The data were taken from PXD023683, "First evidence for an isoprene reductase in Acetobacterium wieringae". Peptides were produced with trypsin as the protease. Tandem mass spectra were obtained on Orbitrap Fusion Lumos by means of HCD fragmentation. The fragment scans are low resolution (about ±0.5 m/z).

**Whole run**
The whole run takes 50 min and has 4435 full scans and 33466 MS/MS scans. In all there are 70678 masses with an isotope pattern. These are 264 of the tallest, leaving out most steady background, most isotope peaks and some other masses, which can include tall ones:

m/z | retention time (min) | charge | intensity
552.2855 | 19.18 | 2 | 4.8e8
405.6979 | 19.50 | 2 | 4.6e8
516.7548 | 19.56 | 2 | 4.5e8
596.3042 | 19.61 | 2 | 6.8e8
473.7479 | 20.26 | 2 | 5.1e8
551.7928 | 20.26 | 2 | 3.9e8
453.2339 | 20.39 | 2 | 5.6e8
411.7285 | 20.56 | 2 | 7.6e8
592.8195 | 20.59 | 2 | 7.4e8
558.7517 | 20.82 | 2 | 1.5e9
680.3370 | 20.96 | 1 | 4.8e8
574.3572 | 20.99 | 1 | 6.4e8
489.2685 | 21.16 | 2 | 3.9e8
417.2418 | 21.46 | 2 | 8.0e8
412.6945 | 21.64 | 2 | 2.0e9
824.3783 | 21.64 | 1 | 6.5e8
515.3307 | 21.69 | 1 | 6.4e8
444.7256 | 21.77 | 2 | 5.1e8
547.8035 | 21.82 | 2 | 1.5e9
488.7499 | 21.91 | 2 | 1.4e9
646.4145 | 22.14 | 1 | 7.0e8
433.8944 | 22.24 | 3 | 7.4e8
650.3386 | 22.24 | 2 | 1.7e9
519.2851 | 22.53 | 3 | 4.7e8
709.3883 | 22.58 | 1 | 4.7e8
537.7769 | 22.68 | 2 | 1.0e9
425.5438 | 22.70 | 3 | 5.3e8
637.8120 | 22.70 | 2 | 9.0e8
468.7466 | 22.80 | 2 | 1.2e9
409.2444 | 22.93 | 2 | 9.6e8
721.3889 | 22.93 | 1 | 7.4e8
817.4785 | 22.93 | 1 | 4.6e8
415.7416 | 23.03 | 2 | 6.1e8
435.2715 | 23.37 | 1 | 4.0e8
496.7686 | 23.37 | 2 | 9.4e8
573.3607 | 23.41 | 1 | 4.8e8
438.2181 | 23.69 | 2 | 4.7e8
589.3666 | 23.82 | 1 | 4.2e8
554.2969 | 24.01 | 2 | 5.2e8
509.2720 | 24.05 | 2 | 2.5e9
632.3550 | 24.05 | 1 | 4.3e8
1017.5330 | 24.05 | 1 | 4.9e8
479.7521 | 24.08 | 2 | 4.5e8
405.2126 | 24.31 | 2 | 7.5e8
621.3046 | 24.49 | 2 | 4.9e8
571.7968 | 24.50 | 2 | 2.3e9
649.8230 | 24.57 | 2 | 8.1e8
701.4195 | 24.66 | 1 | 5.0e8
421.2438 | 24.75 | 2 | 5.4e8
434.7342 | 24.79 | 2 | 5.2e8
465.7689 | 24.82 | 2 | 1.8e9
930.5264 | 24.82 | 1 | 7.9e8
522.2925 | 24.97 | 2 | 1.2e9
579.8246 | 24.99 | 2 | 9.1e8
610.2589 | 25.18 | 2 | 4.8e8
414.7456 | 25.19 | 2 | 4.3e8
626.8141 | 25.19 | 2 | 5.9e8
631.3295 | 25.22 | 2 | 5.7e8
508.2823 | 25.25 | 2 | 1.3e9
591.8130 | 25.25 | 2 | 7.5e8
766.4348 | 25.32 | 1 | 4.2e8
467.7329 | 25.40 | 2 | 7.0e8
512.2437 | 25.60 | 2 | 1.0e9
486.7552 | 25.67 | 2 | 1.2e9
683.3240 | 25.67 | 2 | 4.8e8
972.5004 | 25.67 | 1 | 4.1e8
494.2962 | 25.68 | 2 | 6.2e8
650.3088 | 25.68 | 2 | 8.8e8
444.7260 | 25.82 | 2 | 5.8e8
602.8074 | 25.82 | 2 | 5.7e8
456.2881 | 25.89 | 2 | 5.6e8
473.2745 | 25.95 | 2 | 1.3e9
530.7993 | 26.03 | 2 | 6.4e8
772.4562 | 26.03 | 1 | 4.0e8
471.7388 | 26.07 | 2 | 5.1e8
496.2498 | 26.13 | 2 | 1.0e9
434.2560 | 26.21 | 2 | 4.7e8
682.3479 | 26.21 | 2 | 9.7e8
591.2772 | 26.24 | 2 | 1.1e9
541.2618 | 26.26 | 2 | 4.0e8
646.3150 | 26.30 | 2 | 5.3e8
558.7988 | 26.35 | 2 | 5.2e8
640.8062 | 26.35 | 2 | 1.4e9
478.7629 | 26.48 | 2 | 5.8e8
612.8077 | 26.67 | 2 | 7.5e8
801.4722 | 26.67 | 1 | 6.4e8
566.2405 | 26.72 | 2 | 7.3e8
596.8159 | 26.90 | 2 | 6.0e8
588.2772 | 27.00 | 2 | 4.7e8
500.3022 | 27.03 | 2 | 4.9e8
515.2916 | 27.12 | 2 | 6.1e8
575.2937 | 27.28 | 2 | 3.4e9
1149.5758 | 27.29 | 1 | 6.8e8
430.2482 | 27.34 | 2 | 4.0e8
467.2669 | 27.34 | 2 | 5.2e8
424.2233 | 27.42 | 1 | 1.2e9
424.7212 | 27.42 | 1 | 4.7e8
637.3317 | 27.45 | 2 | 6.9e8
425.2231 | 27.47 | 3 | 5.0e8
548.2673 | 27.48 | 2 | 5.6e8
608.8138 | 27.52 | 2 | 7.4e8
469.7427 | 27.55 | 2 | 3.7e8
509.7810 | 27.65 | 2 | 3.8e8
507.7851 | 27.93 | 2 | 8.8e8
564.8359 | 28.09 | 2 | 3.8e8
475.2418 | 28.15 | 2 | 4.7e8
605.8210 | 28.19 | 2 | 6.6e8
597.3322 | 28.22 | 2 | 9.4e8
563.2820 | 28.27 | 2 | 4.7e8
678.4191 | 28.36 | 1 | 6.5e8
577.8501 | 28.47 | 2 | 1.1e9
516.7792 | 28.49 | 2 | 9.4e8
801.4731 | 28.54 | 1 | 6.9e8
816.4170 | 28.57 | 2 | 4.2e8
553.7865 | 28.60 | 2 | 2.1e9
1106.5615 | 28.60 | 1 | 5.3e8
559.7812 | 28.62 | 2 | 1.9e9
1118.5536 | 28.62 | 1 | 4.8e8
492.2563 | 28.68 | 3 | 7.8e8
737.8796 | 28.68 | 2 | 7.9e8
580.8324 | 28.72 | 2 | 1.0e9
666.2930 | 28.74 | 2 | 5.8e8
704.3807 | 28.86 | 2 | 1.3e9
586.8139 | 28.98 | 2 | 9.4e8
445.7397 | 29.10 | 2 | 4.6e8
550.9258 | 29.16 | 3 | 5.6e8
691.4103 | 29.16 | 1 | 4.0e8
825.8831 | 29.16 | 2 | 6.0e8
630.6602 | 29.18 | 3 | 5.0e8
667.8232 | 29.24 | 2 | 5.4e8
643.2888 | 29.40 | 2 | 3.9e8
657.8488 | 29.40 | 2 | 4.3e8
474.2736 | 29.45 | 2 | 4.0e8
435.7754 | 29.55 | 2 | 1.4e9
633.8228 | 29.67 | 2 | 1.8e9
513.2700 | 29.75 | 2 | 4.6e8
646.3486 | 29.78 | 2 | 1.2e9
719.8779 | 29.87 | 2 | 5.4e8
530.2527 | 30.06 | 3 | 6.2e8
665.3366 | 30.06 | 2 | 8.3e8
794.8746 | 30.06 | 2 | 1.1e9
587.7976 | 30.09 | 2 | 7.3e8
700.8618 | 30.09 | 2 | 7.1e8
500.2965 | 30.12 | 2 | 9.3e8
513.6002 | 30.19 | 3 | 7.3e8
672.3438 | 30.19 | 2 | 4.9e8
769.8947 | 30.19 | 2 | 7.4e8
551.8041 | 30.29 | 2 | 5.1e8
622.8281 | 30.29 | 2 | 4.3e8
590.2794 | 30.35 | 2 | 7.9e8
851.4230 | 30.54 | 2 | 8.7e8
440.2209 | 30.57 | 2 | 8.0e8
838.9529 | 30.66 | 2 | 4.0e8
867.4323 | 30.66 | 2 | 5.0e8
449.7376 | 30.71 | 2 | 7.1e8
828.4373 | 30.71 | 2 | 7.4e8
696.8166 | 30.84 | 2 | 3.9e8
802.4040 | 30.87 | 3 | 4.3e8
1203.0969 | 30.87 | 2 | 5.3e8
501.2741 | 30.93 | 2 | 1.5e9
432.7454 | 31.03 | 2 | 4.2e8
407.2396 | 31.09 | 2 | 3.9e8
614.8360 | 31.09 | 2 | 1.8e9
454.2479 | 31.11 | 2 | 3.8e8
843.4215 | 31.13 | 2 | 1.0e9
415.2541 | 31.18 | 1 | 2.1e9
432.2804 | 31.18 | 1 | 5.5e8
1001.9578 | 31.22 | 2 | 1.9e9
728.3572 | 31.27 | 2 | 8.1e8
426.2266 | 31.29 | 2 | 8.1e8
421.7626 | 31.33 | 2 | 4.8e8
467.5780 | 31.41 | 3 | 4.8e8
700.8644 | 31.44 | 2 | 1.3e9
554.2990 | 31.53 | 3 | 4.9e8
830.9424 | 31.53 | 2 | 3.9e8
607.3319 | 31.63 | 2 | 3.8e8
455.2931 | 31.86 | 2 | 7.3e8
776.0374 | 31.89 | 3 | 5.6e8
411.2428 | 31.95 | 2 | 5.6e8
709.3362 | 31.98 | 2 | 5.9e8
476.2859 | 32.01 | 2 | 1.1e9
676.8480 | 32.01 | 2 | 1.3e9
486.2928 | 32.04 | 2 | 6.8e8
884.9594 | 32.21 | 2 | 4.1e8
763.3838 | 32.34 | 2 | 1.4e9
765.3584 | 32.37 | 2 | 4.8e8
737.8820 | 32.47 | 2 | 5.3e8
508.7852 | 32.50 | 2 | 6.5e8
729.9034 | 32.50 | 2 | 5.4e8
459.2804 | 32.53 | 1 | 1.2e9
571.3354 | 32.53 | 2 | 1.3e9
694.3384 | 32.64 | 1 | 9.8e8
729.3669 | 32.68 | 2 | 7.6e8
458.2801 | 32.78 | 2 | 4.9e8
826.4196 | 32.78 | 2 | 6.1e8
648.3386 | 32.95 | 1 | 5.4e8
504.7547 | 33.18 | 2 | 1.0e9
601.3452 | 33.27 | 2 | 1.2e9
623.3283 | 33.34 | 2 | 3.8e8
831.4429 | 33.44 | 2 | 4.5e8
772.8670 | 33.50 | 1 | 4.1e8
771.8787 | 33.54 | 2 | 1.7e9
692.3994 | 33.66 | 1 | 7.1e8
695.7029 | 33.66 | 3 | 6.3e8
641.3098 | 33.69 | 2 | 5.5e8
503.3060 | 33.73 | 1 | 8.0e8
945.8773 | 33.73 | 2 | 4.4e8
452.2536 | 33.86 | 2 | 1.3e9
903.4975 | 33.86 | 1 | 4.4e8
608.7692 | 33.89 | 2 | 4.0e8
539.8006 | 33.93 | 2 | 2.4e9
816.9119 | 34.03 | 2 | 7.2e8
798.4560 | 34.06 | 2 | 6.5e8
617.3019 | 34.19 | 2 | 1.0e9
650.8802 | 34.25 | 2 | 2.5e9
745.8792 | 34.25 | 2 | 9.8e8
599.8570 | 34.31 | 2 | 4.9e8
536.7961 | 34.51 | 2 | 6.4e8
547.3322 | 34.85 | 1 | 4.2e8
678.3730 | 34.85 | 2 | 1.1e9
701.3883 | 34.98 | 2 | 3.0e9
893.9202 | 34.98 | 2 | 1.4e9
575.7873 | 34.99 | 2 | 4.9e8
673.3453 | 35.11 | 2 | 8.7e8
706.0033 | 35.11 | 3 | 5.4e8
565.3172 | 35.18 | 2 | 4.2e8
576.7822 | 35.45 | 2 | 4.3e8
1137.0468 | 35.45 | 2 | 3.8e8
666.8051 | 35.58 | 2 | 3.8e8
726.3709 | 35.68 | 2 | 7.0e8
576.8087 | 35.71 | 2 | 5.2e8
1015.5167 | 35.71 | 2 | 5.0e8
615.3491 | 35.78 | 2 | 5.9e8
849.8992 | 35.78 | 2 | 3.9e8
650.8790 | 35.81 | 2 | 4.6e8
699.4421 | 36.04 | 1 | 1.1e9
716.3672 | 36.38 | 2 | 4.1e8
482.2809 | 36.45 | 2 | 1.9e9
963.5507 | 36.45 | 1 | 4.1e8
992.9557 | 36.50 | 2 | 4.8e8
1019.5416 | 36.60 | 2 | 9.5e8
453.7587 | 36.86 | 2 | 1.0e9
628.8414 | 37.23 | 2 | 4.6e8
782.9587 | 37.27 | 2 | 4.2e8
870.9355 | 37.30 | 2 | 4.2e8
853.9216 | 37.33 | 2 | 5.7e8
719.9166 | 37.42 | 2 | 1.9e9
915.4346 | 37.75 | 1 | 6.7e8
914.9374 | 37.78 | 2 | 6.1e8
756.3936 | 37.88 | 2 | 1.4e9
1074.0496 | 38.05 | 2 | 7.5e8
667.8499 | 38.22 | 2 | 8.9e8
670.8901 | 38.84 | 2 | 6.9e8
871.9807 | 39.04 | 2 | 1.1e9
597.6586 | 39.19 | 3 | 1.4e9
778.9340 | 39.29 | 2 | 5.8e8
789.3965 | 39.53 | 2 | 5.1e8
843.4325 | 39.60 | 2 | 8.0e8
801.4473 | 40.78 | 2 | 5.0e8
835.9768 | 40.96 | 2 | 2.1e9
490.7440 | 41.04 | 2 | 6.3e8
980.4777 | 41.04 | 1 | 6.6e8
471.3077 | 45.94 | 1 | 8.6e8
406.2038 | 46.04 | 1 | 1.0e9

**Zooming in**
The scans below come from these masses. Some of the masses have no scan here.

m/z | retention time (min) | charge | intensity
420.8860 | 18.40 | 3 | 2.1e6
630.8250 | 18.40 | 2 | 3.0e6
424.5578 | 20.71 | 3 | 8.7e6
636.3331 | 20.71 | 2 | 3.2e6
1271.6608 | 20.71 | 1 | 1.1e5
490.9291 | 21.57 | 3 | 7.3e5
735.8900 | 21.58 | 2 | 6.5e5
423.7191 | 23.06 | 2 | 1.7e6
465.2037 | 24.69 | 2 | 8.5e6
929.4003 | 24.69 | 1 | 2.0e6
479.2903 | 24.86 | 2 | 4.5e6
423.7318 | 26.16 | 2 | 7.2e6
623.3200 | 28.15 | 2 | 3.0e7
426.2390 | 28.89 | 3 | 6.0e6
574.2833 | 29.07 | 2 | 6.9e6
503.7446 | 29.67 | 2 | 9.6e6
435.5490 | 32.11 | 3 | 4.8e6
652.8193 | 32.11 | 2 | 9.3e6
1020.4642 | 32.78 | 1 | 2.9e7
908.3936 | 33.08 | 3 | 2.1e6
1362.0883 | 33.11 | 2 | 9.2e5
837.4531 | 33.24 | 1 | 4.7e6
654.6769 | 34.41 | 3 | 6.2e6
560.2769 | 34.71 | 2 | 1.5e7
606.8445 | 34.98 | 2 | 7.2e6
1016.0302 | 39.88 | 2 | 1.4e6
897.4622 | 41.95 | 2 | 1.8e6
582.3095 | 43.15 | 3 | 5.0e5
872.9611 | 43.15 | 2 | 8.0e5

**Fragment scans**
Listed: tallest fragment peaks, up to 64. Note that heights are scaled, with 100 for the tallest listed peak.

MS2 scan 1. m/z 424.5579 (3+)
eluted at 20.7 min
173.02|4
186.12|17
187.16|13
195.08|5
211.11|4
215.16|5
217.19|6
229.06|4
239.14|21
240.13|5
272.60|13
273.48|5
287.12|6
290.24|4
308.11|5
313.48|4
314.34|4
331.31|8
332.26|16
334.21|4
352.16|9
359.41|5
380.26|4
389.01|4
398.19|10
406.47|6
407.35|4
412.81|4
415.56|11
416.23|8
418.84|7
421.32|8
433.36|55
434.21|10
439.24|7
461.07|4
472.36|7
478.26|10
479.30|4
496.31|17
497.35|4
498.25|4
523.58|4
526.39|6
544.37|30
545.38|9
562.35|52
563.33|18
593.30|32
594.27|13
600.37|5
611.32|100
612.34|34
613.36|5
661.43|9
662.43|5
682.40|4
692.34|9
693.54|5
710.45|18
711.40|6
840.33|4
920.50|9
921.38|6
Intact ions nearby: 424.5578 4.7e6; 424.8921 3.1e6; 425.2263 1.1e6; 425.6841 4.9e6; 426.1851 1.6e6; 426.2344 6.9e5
Annotated peaks:
ion	m/z
y3 +GKK	332.26
y4 +T	433.36
y4(2+)	217.19
y5 +E	562.35
y6 +V	661.43
y6(2+)	331.31
y9 +SGD	920.50
b2 +HT	239.14
b3 +I	352.16
b4 +S	439.24
b5 +G	496.31
b6 +D	611.32
b7 +V	710.45
y4-NH3	416.23
y5-H2O	544.37
b3-H2O	334.21
b4-H2O	421.32
b5-H2O	478.26
b6-H2O	593.30
b7-H2O	692.34
a2	211.11
y4 13C	434.21
b5-H2O 13C	479.30
b5 13C	497.35
y5-H2O 13C	545.38
b6-H2O 13C	594.27
b6 13C	612.34
b7 13C	711.40
y9 13C	921.38
Hits: {"HTISGDVETGKK": 0.99}

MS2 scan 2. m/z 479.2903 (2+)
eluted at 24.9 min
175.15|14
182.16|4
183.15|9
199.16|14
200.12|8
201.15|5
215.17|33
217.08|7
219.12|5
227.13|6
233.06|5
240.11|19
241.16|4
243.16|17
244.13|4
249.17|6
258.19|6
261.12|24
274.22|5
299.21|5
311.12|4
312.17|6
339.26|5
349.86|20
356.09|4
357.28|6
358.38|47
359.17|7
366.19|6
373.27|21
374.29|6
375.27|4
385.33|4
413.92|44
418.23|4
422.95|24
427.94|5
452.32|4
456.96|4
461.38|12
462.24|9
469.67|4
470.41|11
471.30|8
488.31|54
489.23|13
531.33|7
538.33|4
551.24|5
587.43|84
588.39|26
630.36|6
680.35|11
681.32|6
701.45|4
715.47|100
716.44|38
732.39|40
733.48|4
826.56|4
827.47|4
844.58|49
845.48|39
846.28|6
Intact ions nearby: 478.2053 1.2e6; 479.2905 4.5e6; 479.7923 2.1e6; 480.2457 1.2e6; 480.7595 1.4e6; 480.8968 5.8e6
Annotated peaks:
ion	m/z
y1 +R	175.15
y2 +V	274.22
y3 +V	373.27
y4 +D	488.31
y5 +V	587.43
y6 +K	715.47
y6(2+)	358.38
y7 +E	844.58
y7(2+)	422.95
b2 +IE	243.16
y7-H2O	826.56
y7-NH3	827.47
b4-H2O	452.32
a2	215.17
y3 13C	374.29
y4 13C	489.23
y5 13C	588.39
y6 13C	716.44
Hits: {"IEKVDVVR": 0.99}

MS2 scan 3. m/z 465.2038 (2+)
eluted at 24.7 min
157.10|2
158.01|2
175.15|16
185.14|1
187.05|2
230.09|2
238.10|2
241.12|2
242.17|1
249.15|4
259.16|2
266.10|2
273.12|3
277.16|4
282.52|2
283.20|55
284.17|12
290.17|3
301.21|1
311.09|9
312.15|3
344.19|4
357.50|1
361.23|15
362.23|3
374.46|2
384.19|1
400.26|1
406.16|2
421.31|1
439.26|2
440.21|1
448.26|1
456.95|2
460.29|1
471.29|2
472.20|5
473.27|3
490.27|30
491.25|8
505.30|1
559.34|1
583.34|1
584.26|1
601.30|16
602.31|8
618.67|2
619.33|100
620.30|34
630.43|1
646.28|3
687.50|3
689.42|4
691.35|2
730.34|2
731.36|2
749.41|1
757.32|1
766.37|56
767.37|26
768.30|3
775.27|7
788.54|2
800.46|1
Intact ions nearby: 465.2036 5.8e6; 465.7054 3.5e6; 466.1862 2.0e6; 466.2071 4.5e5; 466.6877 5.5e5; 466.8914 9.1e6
Annotated peaks:
ion	m/z
y1 +R	175.15
y2 +D	290.17
y3 +A	361.23
y4 +E	490.27
y5 +E	619.33
y6 +F	766.37
b2 +YF	311.09
y2-NH3	273.12
y3-NH3	344.19
y4-H2O	472.20
y5-H2O	601.30
a2	283.20
y3 13C	362.23
y4 13C	491.25
y5 13C	620.30
y6 13C	767.37
Hits: {"YFEEADR": 0.99}

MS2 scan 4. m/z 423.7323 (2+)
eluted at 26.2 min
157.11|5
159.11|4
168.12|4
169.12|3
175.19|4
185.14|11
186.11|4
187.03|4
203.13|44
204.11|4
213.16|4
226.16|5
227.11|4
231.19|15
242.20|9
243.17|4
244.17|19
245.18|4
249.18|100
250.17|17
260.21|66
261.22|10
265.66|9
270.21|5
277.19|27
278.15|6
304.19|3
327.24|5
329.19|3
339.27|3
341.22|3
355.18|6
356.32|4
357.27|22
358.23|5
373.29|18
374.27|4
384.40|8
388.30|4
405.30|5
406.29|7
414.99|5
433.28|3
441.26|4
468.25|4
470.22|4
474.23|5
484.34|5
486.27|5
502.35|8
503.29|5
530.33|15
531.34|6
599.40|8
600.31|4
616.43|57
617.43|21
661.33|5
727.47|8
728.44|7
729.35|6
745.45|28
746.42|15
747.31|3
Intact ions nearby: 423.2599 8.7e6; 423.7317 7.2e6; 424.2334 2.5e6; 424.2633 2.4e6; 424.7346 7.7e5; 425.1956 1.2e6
Annotated peaks:
ion	m/z
y2 +LK	260.21
y3 +L	373.29
y4 +E	502.35
y5 +N	616.43
y6 +E	745.45
b2 +TE	231.19
b4 +NE	474.23
y2-H2O	242.20
y4-H2O	484.34
y5-NH3	599.40
y6-H2O	727.47
b2-H2O	213.16
b3-H2O	327.24
a2	203.13
y3 13C	374.27
y5-NH3 13C	600.31
y5 13C	617.43
y6 13C	746.42
Hits: {"TENELLK": 0.90}

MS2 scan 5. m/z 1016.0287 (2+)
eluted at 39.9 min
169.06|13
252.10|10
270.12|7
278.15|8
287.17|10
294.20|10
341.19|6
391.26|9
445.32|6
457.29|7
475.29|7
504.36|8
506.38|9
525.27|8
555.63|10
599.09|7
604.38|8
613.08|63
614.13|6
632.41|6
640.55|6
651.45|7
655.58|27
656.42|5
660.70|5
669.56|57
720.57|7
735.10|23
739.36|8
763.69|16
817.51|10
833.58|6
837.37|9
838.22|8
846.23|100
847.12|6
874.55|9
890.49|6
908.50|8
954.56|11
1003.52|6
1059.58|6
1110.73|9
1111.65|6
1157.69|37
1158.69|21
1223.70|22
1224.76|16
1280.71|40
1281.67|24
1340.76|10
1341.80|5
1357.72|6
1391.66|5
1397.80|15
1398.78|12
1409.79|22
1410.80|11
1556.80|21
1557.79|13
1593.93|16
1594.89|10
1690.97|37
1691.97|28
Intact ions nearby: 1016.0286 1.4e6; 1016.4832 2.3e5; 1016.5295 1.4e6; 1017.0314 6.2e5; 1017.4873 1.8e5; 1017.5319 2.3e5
Annotated peaks:
ion	m/z
y8	874.55
y10 +GQ	1059.58
y13 +PAL	1340.76
y14 +G	1397.80
y16 +PV	1593.93
y17 +P	1690.97
y17(2+)	846.23
b3 +ATP	270.12
b4 +A	341.19
b13	1157.69
y7-NH3	720.57
b3-H2O	252.10
b11-H2O	954.56
b13 13C	1158.69
y13 13C	1341.80
y14 13C	1398.78
y16 13C	1594.89
y17 13C	1691.97
Hits: {"ATPAPPVGPALGQHGVNIMGF": 0.60}

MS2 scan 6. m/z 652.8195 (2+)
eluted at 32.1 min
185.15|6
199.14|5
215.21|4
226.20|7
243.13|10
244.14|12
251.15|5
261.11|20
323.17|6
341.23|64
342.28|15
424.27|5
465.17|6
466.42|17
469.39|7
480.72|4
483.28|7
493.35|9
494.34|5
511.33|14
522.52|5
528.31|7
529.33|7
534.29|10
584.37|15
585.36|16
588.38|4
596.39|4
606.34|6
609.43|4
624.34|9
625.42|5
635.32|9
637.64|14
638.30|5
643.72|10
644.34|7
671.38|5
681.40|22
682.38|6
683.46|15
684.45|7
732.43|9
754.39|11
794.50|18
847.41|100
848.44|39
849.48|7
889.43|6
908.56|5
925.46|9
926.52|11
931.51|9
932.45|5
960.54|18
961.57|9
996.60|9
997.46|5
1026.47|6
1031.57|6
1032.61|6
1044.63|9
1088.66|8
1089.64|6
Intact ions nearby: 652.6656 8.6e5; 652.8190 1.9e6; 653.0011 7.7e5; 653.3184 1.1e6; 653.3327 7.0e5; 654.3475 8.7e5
Annotated peaks:
ion	m/z
y5	534.29
y6 +F	681.40
y6(2+)	341.23
y7 +I	794.50
y8 +H	931.51
y8(2+)	466.42
y9 +L	1044.63
y10(2+) +M	588.38
b2 +EM	261.11
b4 +LH	511.33
b5 +I	624.34
b2-H2O	243.13
b4-H2O	493.35
b5-H2O	606.34
a4	483.28
a5	596.39
y2-NH3 or b2-NH3	244.14
p-H2O(2+)	643.72
y6 13C	682.38
y8 13C	932.45
Hits: {"EMLHIFSADNK": 0.99}

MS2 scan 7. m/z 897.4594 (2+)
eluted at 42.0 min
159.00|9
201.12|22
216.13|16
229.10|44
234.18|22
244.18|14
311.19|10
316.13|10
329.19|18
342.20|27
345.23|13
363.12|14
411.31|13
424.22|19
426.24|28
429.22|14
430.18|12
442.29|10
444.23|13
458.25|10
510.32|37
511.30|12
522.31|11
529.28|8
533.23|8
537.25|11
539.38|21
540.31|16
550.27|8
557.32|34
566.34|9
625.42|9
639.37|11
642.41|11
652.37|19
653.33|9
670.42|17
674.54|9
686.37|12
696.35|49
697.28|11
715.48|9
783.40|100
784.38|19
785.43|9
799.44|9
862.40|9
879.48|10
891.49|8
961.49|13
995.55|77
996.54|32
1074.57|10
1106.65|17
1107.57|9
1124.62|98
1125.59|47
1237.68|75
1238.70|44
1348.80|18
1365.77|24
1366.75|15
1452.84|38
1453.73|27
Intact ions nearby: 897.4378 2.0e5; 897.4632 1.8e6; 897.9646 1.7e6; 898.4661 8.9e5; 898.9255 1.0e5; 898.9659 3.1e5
Annotated peaks:
ion	m/z
y2 +SK	234.18
y3 +E	363.12
y4 +F	510.32
y5 +E	639.37
y6 +G	696.35
y7 +S	783.40
y9 +VL	995.55
y10 +E	1124.62
y11 +L	1237.68
y12 +Q	1365.77
y13 +S	1452.84
b2 +ID	229.10
b3 +L	342.20
b4 +S	429.22
b5 +Q	557.32
b6 +L	670.42
b7 +E	799.44
y2-H2O	216.13
y3-H2O	345.23
y8-NH3	879.48
y12-H2O(2+)	674.54
b4-H2O	411.31
b5-H2O	539.38
b6-H2O	652.37
a2	201.12
a5	529.28
a6	642.41
y4 13C	511.30
y6 13C	697.28
y7 13C	784.38
y9 13C	996.54
y10 13C	1125.59
y11 13C	1238.70
y12 13C	1366.75
y13 13C	1453.73
Hits: {"IDLSQLEVLSGEFESK": 0.99}

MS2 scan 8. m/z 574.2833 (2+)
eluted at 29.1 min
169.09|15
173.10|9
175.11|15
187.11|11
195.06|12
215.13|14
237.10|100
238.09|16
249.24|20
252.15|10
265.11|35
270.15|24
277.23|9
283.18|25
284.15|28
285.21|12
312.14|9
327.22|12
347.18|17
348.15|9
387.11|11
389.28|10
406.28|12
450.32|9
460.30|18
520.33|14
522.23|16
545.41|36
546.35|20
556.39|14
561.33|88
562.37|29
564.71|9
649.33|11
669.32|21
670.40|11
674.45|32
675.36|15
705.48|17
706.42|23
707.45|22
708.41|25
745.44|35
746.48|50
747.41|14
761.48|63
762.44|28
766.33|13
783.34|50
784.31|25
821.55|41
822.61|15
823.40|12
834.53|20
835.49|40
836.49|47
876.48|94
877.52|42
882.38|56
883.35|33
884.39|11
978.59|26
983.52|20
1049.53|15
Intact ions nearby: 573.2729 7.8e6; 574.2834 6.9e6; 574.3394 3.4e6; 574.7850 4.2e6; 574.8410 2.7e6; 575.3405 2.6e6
Annotated peaks:
ion	m/z
y1 +R	175.11
y3 +GD	347.18
y4 +I	460.30
y5 +T	561.33
y6 +I	674.45
y7 +S	761.48
y8 +D	876.48
b2 +GD	173.10
b4 +VD	387.11
b8-H2O	783.34
y5 13C	562.37
y6 13C	675.36
y7 13C	762.44
b8-H2O 13C	784.31
y8 13C	877.52
Hits: {"GDVDSITIGDR": 0.99}

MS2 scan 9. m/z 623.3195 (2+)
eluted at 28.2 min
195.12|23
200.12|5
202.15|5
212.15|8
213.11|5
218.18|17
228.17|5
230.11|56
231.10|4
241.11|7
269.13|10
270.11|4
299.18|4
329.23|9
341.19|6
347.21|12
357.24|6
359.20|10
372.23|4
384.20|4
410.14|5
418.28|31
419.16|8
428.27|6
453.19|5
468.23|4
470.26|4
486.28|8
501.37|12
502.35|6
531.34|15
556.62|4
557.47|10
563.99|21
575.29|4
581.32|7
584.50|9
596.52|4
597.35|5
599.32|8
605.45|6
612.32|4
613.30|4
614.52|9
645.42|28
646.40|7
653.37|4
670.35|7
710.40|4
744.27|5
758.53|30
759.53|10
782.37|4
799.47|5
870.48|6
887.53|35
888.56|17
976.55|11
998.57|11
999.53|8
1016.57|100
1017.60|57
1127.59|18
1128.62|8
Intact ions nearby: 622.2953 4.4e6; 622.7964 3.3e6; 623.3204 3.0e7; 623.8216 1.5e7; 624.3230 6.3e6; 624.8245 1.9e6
Annotated peaks:
ion	m/z
y2 +AK	218.18
y3 +E	347.21
y4 +A	418.28
y5 +I	531.34
y6 +N	645.42
y7 +L	758.53
y8 +E	887.53
y9 +E	1016.57
b2 +TQ	230.11
b3 +E	359.20
y2-H2O	200.12
y3-H2O	329.23
y8-NH3	870.48
y9-H2O	998.57
y10-NH3	1127.59
y10-H2O(2+)	563.99
b2-H2O	212.15
b3-H2O	341.19
b4-H2O	470.26
a2	202.15
p-H2O(2+)	614.52
y4 13C	419.16
y6 13C	646.40
y7 13C	759.53
y8 13C	888.56
y9 13C	1017.60
y10-NH3 13C	1128.62
Hits: {"TQEELNIAEAK": 0.99}

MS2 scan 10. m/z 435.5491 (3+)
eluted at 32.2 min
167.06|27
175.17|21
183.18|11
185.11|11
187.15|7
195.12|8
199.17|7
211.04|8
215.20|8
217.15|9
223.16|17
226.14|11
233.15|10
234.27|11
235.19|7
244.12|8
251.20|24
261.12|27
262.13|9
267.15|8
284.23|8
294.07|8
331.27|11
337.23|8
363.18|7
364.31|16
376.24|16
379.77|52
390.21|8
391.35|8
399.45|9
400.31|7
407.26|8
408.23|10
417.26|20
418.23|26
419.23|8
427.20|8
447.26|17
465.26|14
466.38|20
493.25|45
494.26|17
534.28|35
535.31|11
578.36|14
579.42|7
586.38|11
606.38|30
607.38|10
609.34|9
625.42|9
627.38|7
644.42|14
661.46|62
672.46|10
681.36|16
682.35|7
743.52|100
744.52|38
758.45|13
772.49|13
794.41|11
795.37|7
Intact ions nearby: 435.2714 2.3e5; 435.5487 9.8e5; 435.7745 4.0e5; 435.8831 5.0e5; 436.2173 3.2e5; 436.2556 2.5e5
The same neutral mass as scan 6, at another charge and at about the same time. Shared peaks include scan 6's y5, y6, y7 and y8(2+).
Annotated peaks:
ion	m/z
y3 +DNK	376.24
y4 +A	447.26
y5 +S	534.28
y6 +F	681.36
y7 +I	794.41
y8(2+) +H	466.38
b8(2+)	465.26
b4-H2O	493.25
b5-H2O	606.38
a2	233.15
y2-NH3 or b2-NH3	244.12
b2 or y2	261.12
b4-H2O 13C	494.26
y5 13C	535.31
b5-H2O 13C	607.38
y6 13C	682.35
y7 13C	795.37
Hits: {"EMLHIFSADNK": 0.99}

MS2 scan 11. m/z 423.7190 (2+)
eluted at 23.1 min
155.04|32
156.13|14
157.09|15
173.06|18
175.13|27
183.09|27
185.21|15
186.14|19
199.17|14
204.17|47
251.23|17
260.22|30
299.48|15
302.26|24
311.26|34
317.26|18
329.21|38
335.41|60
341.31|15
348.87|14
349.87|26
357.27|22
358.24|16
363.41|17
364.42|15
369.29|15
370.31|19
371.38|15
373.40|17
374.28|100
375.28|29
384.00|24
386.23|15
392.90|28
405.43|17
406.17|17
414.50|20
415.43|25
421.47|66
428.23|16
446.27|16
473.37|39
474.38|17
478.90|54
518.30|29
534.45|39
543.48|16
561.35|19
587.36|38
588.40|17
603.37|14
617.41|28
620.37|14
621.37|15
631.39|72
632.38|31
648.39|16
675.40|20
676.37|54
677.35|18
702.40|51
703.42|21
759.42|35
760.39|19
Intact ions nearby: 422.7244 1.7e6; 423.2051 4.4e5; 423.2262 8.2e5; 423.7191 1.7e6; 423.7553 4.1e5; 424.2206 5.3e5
Annotated peaks:
ion	m/z
y2 +GK	204.17
y3 +L	317.26
y4 +G	374.28
y5 +V	473.37
y6 +N	587.36
y7 +D	702.40
y8 +G	759.42
b3 +SGD	260.22
y2-H2O	186.14
y4 13C	375.28
y6 13C	588.40
y7 13C	703.42
y8 13C	760.39
Hits: {"SGDNVGLGK": 0.99}

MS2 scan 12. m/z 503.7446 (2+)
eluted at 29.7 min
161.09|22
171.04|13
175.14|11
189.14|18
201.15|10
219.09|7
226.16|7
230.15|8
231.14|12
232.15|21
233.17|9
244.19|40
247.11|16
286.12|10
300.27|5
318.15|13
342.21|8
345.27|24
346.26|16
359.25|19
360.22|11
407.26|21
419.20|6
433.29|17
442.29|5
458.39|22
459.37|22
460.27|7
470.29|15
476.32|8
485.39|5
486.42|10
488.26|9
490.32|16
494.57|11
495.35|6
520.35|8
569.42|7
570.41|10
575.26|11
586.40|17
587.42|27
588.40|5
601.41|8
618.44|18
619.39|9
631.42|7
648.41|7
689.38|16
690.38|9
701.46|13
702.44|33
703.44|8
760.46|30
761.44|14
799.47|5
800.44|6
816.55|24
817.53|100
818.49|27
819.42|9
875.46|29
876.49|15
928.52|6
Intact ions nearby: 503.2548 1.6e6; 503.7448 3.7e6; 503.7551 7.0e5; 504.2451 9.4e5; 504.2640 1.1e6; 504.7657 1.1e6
Annotated peaks:
ion	m/z
y1 +R	175.14
y3 +IA	359.25
y4 +M	490.32
y5 +Q	618.44
y6 +A	689.38
y6(2+)	345.27
y7 +A	760.46
y8 +D	875.46
b2 +MD	247.11
b3 +A	318.15
b6 +AQM	648.41
y3-NH3	342.21
y5-NH3	601.41
b3-H2O	300.27
a2	219.09
y5 13C	619.39
y6 13C	690.38
y8 13C	876.49
Hits: {"MDAAQMIAR": 0.99}

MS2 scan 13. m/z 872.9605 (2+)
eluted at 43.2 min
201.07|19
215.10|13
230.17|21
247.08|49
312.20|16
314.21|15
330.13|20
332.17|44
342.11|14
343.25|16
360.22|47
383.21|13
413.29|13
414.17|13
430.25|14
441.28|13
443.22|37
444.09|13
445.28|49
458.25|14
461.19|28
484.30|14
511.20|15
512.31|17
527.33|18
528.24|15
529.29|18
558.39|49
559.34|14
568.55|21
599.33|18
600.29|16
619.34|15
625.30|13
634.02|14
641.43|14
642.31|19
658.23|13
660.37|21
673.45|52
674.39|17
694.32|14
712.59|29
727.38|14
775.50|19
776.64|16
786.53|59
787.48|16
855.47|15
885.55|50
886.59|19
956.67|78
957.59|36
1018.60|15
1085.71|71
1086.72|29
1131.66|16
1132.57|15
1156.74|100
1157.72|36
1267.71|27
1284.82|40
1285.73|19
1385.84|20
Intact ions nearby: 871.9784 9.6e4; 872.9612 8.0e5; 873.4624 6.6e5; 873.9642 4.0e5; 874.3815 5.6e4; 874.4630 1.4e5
Annotated peaks:
ion	m/z
y4	445.28
y5 +I	558.39
y6 +D	673.45
y7 +I	786.53
y8 +V	885.55
y9 +A	956.67
y10 +E	1085.71
y11 +A	1156.74
y12 +Q	1284.82
y13 +T	1385.84
b2 +MD	247.08
b3 +L	360.22
b4 +T	461.19
b6 +QA	660.37
y3-H2O	314.21
y12-NH3	1267.71
b3-H2O	342.11
b4-H2O	443.22
b6-H2O	642.31
a3 or y3	332.17
b4-H2O 13C	444.09
y5 13C	559.34
y6 13C	674.39
y7 13C	787.48
y8 13C	886.59
y9 13C	957.59
y10 13C	1086.72
y11 13C	1157.72
y12 13C	1285.73
Hits: {"MDLTQAEAVIDIINAK": 0.99}

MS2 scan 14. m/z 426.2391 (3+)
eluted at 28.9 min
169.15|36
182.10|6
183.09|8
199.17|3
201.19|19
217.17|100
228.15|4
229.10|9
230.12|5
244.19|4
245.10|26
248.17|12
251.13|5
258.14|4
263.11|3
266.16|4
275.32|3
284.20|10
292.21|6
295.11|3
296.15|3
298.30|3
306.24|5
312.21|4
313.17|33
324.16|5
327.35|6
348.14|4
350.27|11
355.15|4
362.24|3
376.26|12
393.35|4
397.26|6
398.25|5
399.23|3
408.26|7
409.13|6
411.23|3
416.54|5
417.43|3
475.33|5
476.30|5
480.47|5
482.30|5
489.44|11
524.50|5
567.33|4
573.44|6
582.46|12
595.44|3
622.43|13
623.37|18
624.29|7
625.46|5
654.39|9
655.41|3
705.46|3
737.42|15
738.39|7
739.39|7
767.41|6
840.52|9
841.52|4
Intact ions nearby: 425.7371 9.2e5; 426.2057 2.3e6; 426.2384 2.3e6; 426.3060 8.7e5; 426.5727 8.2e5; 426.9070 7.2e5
Annotated peaks:
ion	m/z
y2 +HK	284.20
y3 +L	397.26
y5 +GI	567.33
y6 +S	654.39
y8 +SV	840.52
y9(2+) +H	489.44
y10(3+) +A	350.27
y11(2+) +D	582.46
b2 +LD	229.10
b6	623.37
b6(2+)	312.21
b8 +SG	767.41
y2-H2O	266.16
a2	201.19
b6 13C	624.29
y6 13C	655.41
y8 13C	841.52
Hits: {"LDAHSVSGILHK": 0.99}

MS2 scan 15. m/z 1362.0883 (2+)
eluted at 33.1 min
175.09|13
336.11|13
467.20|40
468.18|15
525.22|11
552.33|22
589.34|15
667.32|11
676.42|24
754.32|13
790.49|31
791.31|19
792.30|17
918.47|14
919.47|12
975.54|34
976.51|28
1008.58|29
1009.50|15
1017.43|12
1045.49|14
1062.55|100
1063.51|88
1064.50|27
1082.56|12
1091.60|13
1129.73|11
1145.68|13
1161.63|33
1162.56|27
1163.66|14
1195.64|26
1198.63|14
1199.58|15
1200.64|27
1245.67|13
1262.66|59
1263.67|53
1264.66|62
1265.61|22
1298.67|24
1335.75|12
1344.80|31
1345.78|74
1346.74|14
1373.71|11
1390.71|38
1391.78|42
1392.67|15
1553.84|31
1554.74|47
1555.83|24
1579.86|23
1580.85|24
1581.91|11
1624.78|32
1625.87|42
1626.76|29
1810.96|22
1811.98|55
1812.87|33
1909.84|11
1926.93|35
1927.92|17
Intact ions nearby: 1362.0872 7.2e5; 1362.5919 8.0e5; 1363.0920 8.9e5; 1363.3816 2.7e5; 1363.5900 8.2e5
Annotated peaks:
ion	m/z
y1 +R	175.09
y5	589.34
y6 +S	676.42
y7 +N	790.49
y8 +Q	918.47
y9 +G	975.54
y10 +S	1062.55
y11 +V	1161.63
y12 +T	1262.66
y13 +Q	1390.71
y14 +Y	1553.84
y15 +A	1624.78
y17 +GE	1810.96
b4	467.20
b6 +IS	667.32
y10-NH3	1045.49
y12-NH3	1245.67
y13-NH3	1373.71
a5	552.33
b4 13C	468.18
y7 13C	791.31
y11 13C	1162.56
y12 13C	1263.67
Hits: {"MGYDISMDGEAYQTVSGQNSNNSVR": 0.99}

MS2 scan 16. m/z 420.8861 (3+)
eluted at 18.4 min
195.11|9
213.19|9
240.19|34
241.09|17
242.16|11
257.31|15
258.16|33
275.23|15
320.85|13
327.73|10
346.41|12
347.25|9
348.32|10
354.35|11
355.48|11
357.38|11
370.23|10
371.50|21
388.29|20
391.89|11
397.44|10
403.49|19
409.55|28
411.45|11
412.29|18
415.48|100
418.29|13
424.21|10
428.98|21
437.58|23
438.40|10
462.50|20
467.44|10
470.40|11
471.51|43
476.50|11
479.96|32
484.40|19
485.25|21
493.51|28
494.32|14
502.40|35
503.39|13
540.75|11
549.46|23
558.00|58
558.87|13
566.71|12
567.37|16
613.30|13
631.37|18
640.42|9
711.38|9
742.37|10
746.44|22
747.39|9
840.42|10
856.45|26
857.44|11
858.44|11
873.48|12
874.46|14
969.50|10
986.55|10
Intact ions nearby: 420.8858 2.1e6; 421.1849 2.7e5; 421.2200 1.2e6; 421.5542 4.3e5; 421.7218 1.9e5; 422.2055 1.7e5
Annotated peaks:
ion	m/z
y2 +QK	275.23
y3 +I	388.29
y5 +EN	631.37
y6 +D	746.44
y7 +K	874.46
b2 +KE	258.16
b7	873.48
b8 +I	986.55
b9(2+) +Q	558.00
b2-H2O	240.19
b3-NH3 or y3-H2O	370.23
y4 or y8(2+)	502.40
y6 13C	747.39
Hits: {"KEEKDENIQK": 0.99}

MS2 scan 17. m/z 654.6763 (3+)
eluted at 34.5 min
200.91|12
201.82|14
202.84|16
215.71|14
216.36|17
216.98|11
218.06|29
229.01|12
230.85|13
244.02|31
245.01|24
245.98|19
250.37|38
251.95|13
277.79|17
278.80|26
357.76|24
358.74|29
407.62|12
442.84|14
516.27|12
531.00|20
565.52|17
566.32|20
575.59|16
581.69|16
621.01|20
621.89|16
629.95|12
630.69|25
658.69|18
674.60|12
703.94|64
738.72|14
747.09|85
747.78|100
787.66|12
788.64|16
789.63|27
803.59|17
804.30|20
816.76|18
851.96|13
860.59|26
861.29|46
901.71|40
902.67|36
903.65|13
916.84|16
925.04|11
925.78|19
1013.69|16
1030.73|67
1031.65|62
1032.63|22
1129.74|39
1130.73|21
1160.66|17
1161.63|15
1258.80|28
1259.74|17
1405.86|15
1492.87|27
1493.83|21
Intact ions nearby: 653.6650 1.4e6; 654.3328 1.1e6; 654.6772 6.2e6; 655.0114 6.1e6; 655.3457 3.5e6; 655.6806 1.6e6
Annotated peaks:
ion	m/z
y6	787.66
y7 +N	901.71
y8 +E	1030.73
y8(2+)	516.27
y9 +V	1129.74
y9(2+)	565.52
y10 +E	1258.80
y10(2+)	629.95
y11 +F	1405.86
y12 +S	1492.87
y12(2+)	747.09
y13(2+) +I	803.59
y14(2+) +N	860.59
y15(2+) +E	925.04
y10-H2O(2+)	621.01
y9 13C	1130.73
y10 13C	1259.74
y12 13C	1493.83
Hits: {"LENISFEVENEKEILR": 0.99}

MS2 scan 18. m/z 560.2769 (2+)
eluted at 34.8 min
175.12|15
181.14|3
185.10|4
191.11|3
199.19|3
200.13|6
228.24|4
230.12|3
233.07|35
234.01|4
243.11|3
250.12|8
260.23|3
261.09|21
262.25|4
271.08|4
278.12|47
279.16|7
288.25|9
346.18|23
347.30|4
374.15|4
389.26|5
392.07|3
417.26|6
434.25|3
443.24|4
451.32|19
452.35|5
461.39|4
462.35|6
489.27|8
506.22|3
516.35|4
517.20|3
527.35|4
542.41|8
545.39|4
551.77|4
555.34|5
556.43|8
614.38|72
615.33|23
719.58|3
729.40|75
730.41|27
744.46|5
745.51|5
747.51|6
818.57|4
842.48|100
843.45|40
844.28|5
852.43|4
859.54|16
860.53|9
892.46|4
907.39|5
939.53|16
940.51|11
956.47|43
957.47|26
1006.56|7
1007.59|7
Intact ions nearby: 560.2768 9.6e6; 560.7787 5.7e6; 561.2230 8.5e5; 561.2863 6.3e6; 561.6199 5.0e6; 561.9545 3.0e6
Annotated peaks:
ion	m/z
y1 +R	175.12
y2 +L	288.25
y3 +Y	451.32
y4 +Y	614.38
y5 +D	729.40
y6 +L	842.48
y7 +N	956.47
b2 +YN	278.12
b4 +LD	506.22
y3-NH3	434.25
y7-NH3	939.53
b2-H2O	260.23
b2-NH3	261.09
b3-NH3	374.15
b4-NH3	489.27
a2	250.12
y3 13C	452.35
y4 13C	615.33
y5 13C	730.41
y6 13C	843.45
y7-NH3 13C	940.51
y7 13C	957.47
Hits: {"YNLDYYLR": 0.99}

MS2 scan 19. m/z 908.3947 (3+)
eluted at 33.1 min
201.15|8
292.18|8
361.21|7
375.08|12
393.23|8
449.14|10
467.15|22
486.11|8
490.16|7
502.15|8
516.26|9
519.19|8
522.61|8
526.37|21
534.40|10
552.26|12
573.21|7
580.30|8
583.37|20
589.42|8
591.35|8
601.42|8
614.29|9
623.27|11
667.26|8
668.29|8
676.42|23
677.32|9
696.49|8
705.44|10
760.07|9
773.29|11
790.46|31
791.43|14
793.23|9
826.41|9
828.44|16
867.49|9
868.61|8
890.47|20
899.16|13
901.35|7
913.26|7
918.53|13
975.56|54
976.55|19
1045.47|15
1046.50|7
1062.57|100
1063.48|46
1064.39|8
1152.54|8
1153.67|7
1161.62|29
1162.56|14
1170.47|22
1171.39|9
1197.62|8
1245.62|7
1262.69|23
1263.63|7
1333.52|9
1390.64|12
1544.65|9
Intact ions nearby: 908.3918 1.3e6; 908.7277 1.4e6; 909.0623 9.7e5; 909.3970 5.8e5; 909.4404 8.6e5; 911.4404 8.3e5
Same neutral mass as scan 15, at another charge and at about the same time. Shared peaks include that scan's y6, y7, y8, y9, y10, y11, y12 and y13.
Annotated peaks:
ion	m/z
y3 +SVR	361.21
y5 +NN	589.42
y6 +S	676.42
y7 +N	790.46
y8 +Q	918.53
y9 +G	975.56
y10 +S	1062.57
y11 +V	1161.62
y12 +T	1262.69
y13 +Q	1390.64
b4	467.15
b5 +I	580.30
b11	1170.47
b12 +Y	1333.52
y10-NH3	1045.47
y12-NH3	1245.62
b4-H2O	449.14
b11-H2O	1152.54
b14-H2O	1544.65
y6 13C	677.32
y7 13C	791.43
y9 13C	976.55
y10-NH3 13C	1046.50
y10 13C	1063.48
b11-H2O 13C	1153.67
y11 13C	1162.56
b11 13C	1171.39
y12 13C	1263.63
Hits: {"MGYDISMDGEAYQTVSGQNSNNSVR": 0.99}

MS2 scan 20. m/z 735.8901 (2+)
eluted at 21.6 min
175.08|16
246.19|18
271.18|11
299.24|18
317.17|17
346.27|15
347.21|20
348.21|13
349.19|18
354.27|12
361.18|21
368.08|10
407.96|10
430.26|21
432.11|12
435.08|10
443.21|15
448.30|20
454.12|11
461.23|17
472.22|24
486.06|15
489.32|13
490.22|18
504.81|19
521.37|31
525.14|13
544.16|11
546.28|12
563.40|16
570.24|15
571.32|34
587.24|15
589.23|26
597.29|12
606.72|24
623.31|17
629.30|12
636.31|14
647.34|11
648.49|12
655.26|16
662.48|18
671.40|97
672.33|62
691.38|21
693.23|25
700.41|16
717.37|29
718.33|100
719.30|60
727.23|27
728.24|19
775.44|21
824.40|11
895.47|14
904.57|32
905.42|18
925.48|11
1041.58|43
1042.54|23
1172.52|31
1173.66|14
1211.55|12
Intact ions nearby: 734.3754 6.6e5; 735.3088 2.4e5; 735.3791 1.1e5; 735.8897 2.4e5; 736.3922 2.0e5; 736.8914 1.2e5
Annotated peaks:
ion	m/z
y3 +GIK	317.17
y5 +TQ	546.28
y7 +TQ	775.44
y8 +E	904.57
y9 +H	1041.58
y9(2+)	521.37
y10 +M	1172.52
y11(2+) +V	636.31
b3 +KAV	299.24
b4 +M	430.26
b8	925.48
b11 +TQG	1211.55
a3	271.18
y8 13C	905.42
y9 13C	1042.54
y10 13C	1173.66
Hits: {"KAVMHETQTQGIK": 0.98}

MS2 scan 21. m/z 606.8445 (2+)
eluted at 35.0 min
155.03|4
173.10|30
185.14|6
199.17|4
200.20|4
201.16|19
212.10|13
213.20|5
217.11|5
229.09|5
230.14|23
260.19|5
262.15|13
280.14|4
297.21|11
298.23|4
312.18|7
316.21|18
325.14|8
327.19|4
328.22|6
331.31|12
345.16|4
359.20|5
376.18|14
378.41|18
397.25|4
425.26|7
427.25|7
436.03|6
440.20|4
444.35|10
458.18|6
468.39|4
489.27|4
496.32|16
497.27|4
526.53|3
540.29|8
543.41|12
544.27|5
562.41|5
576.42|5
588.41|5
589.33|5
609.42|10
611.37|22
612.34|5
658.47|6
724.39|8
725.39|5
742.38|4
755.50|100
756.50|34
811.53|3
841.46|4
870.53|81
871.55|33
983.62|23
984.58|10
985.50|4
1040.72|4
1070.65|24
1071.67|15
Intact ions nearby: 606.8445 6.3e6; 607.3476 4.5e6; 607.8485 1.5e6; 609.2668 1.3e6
Annotated peaks:
ion	m/z
y2 +IK	260.19
y3 +A	331.31
y4 +L	444.35
y5 +V	543.41
y6 +D	658.47
y7 +P	755.50
y7(2+)	378.41
y8 +D	870.53
y9 +I	983.62
y10 +S	1070.65
b3 +AAS	230.14
b5 +ID	458.18
b3-H2O	212.10
b4-H2O	325.14
b5-H2O	440.20
y5 13C	544.27
y7 13C	756.50
y8 13C	871.55
y9 13C	984.58
y10 13C	1071.67
Hits: {"AASIDPDVLAIK": 0.99}

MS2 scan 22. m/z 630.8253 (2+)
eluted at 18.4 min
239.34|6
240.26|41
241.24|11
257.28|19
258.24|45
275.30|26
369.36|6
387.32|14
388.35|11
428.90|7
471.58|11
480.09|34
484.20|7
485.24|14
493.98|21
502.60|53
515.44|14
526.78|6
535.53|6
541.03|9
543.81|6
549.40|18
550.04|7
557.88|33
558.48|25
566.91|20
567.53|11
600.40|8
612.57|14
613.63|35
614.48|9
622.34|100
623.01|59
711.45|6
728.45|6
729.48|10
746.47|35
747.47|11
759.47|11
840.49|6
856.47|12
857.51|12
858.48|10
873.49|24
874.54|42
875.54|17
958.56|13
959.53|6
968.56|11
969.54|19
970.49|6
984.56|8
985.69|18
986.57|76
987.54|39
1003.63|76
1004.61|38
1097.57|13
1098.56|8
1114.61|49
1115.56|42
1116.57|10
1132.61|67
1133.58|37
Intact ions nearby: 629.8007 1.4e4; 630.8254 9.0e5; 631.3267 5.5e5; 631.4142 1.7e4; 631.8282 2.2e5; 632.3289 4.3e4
Same neutral mass as scan 16, in a different charge state and at about the same time. The peaks in common include that scan's b2, b7, b8, y2, y3, y6 and y7.
Annotated peaks:
ion	m/z
y2 +QK	275.30
y3 +I	388.35
y6 +DEN	746.47
y7 +K	874.54
y8 +E	1003.63
y8(2+)	502.60
y9 +E	1132.61
y9(2+)	566.91
b2 +KE	258.24
b3 +E	387.32
b4 +K	515.44
b6 +DE	759.47
b7 +N	873.49
b8 +I	986.57
b9 +Q	1114.61
y2-H2O	257.28
y6-H2O	728.45
y6-NH3	729.48
b2-H2O	240.26
b3-H2O	369.36
b7-NH3	856.47
b8-H2O	968.56
b8-NH3	969.54
b9-NH3	1097.57
a8	958.56
b9(2+) or y9-H2O(2+)	557.88
y6 13C	747.47
y7 13C	875.54
b8-NH3 13C	970.49
b8 13C	987.54
y8 13C	1004.61
b9-NH3 13C	1098.56
b9 13C	1115.56
y9 13C	1133.58
Hits: {"KEEKDENIQK": 0.99}

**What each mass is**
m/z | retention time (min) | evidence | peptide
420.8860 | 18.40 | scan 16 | KEEKDENIQK
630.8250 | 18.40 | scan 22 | KEEKDENIQK
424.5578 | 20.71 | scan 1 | HTISGDVETGKK
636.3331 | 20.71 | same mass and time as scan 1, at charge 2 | HTISGDVETGKK
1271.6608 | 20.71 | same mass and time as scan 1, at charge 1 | HTISGDVETGKK
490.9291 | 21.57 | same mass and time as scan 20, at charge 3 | KAVMHETQTQGIK
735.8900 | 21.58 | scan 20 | KAVMHETQTQGIK
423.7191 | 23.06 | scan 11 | SGDNVGLGK
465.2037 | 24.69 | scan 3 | YFEEADR
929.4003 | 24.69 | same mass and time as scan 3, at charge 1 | YFEEADR
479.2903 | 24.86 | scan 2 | IEKVDVVR
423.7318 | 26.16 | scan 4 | TENELLK
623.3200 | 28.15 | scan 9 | TQEELNIAEAK
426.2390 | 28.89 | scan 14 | LDAHSVSGILHK
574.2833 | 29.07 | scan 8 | GDVDSITIGDR
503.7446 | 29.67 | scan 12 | MDAAQMIAR
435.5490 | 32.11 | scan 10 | EMLHIFSADNK
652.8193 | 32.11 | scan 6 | EMLHIFSADNK
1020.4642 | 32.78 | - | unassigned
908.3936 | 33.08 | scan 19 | MGYDISMDGEAYQTVSGQNSNNSVR
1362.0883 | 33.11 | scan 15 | MGYDISMDGEAYQTVSGQNSNNSVR
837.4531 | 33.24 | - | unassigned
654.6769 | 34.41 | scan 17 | LENISFEVENEKEILR
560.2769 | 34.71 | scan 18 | YNLDYYLR
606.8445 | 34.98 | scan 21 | AASIDPDVLAIK
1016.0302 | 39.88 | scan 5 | ATPAPPVGPALGQHGVNIMGF (uncertain)
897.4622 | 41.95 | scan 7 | IDLSQLEVLSGEFESK
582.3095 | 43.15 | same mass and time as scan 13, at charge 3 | MDLTQAEAVIDIINAK
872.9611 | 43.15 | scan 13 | MDLTQAEAVIDIINAK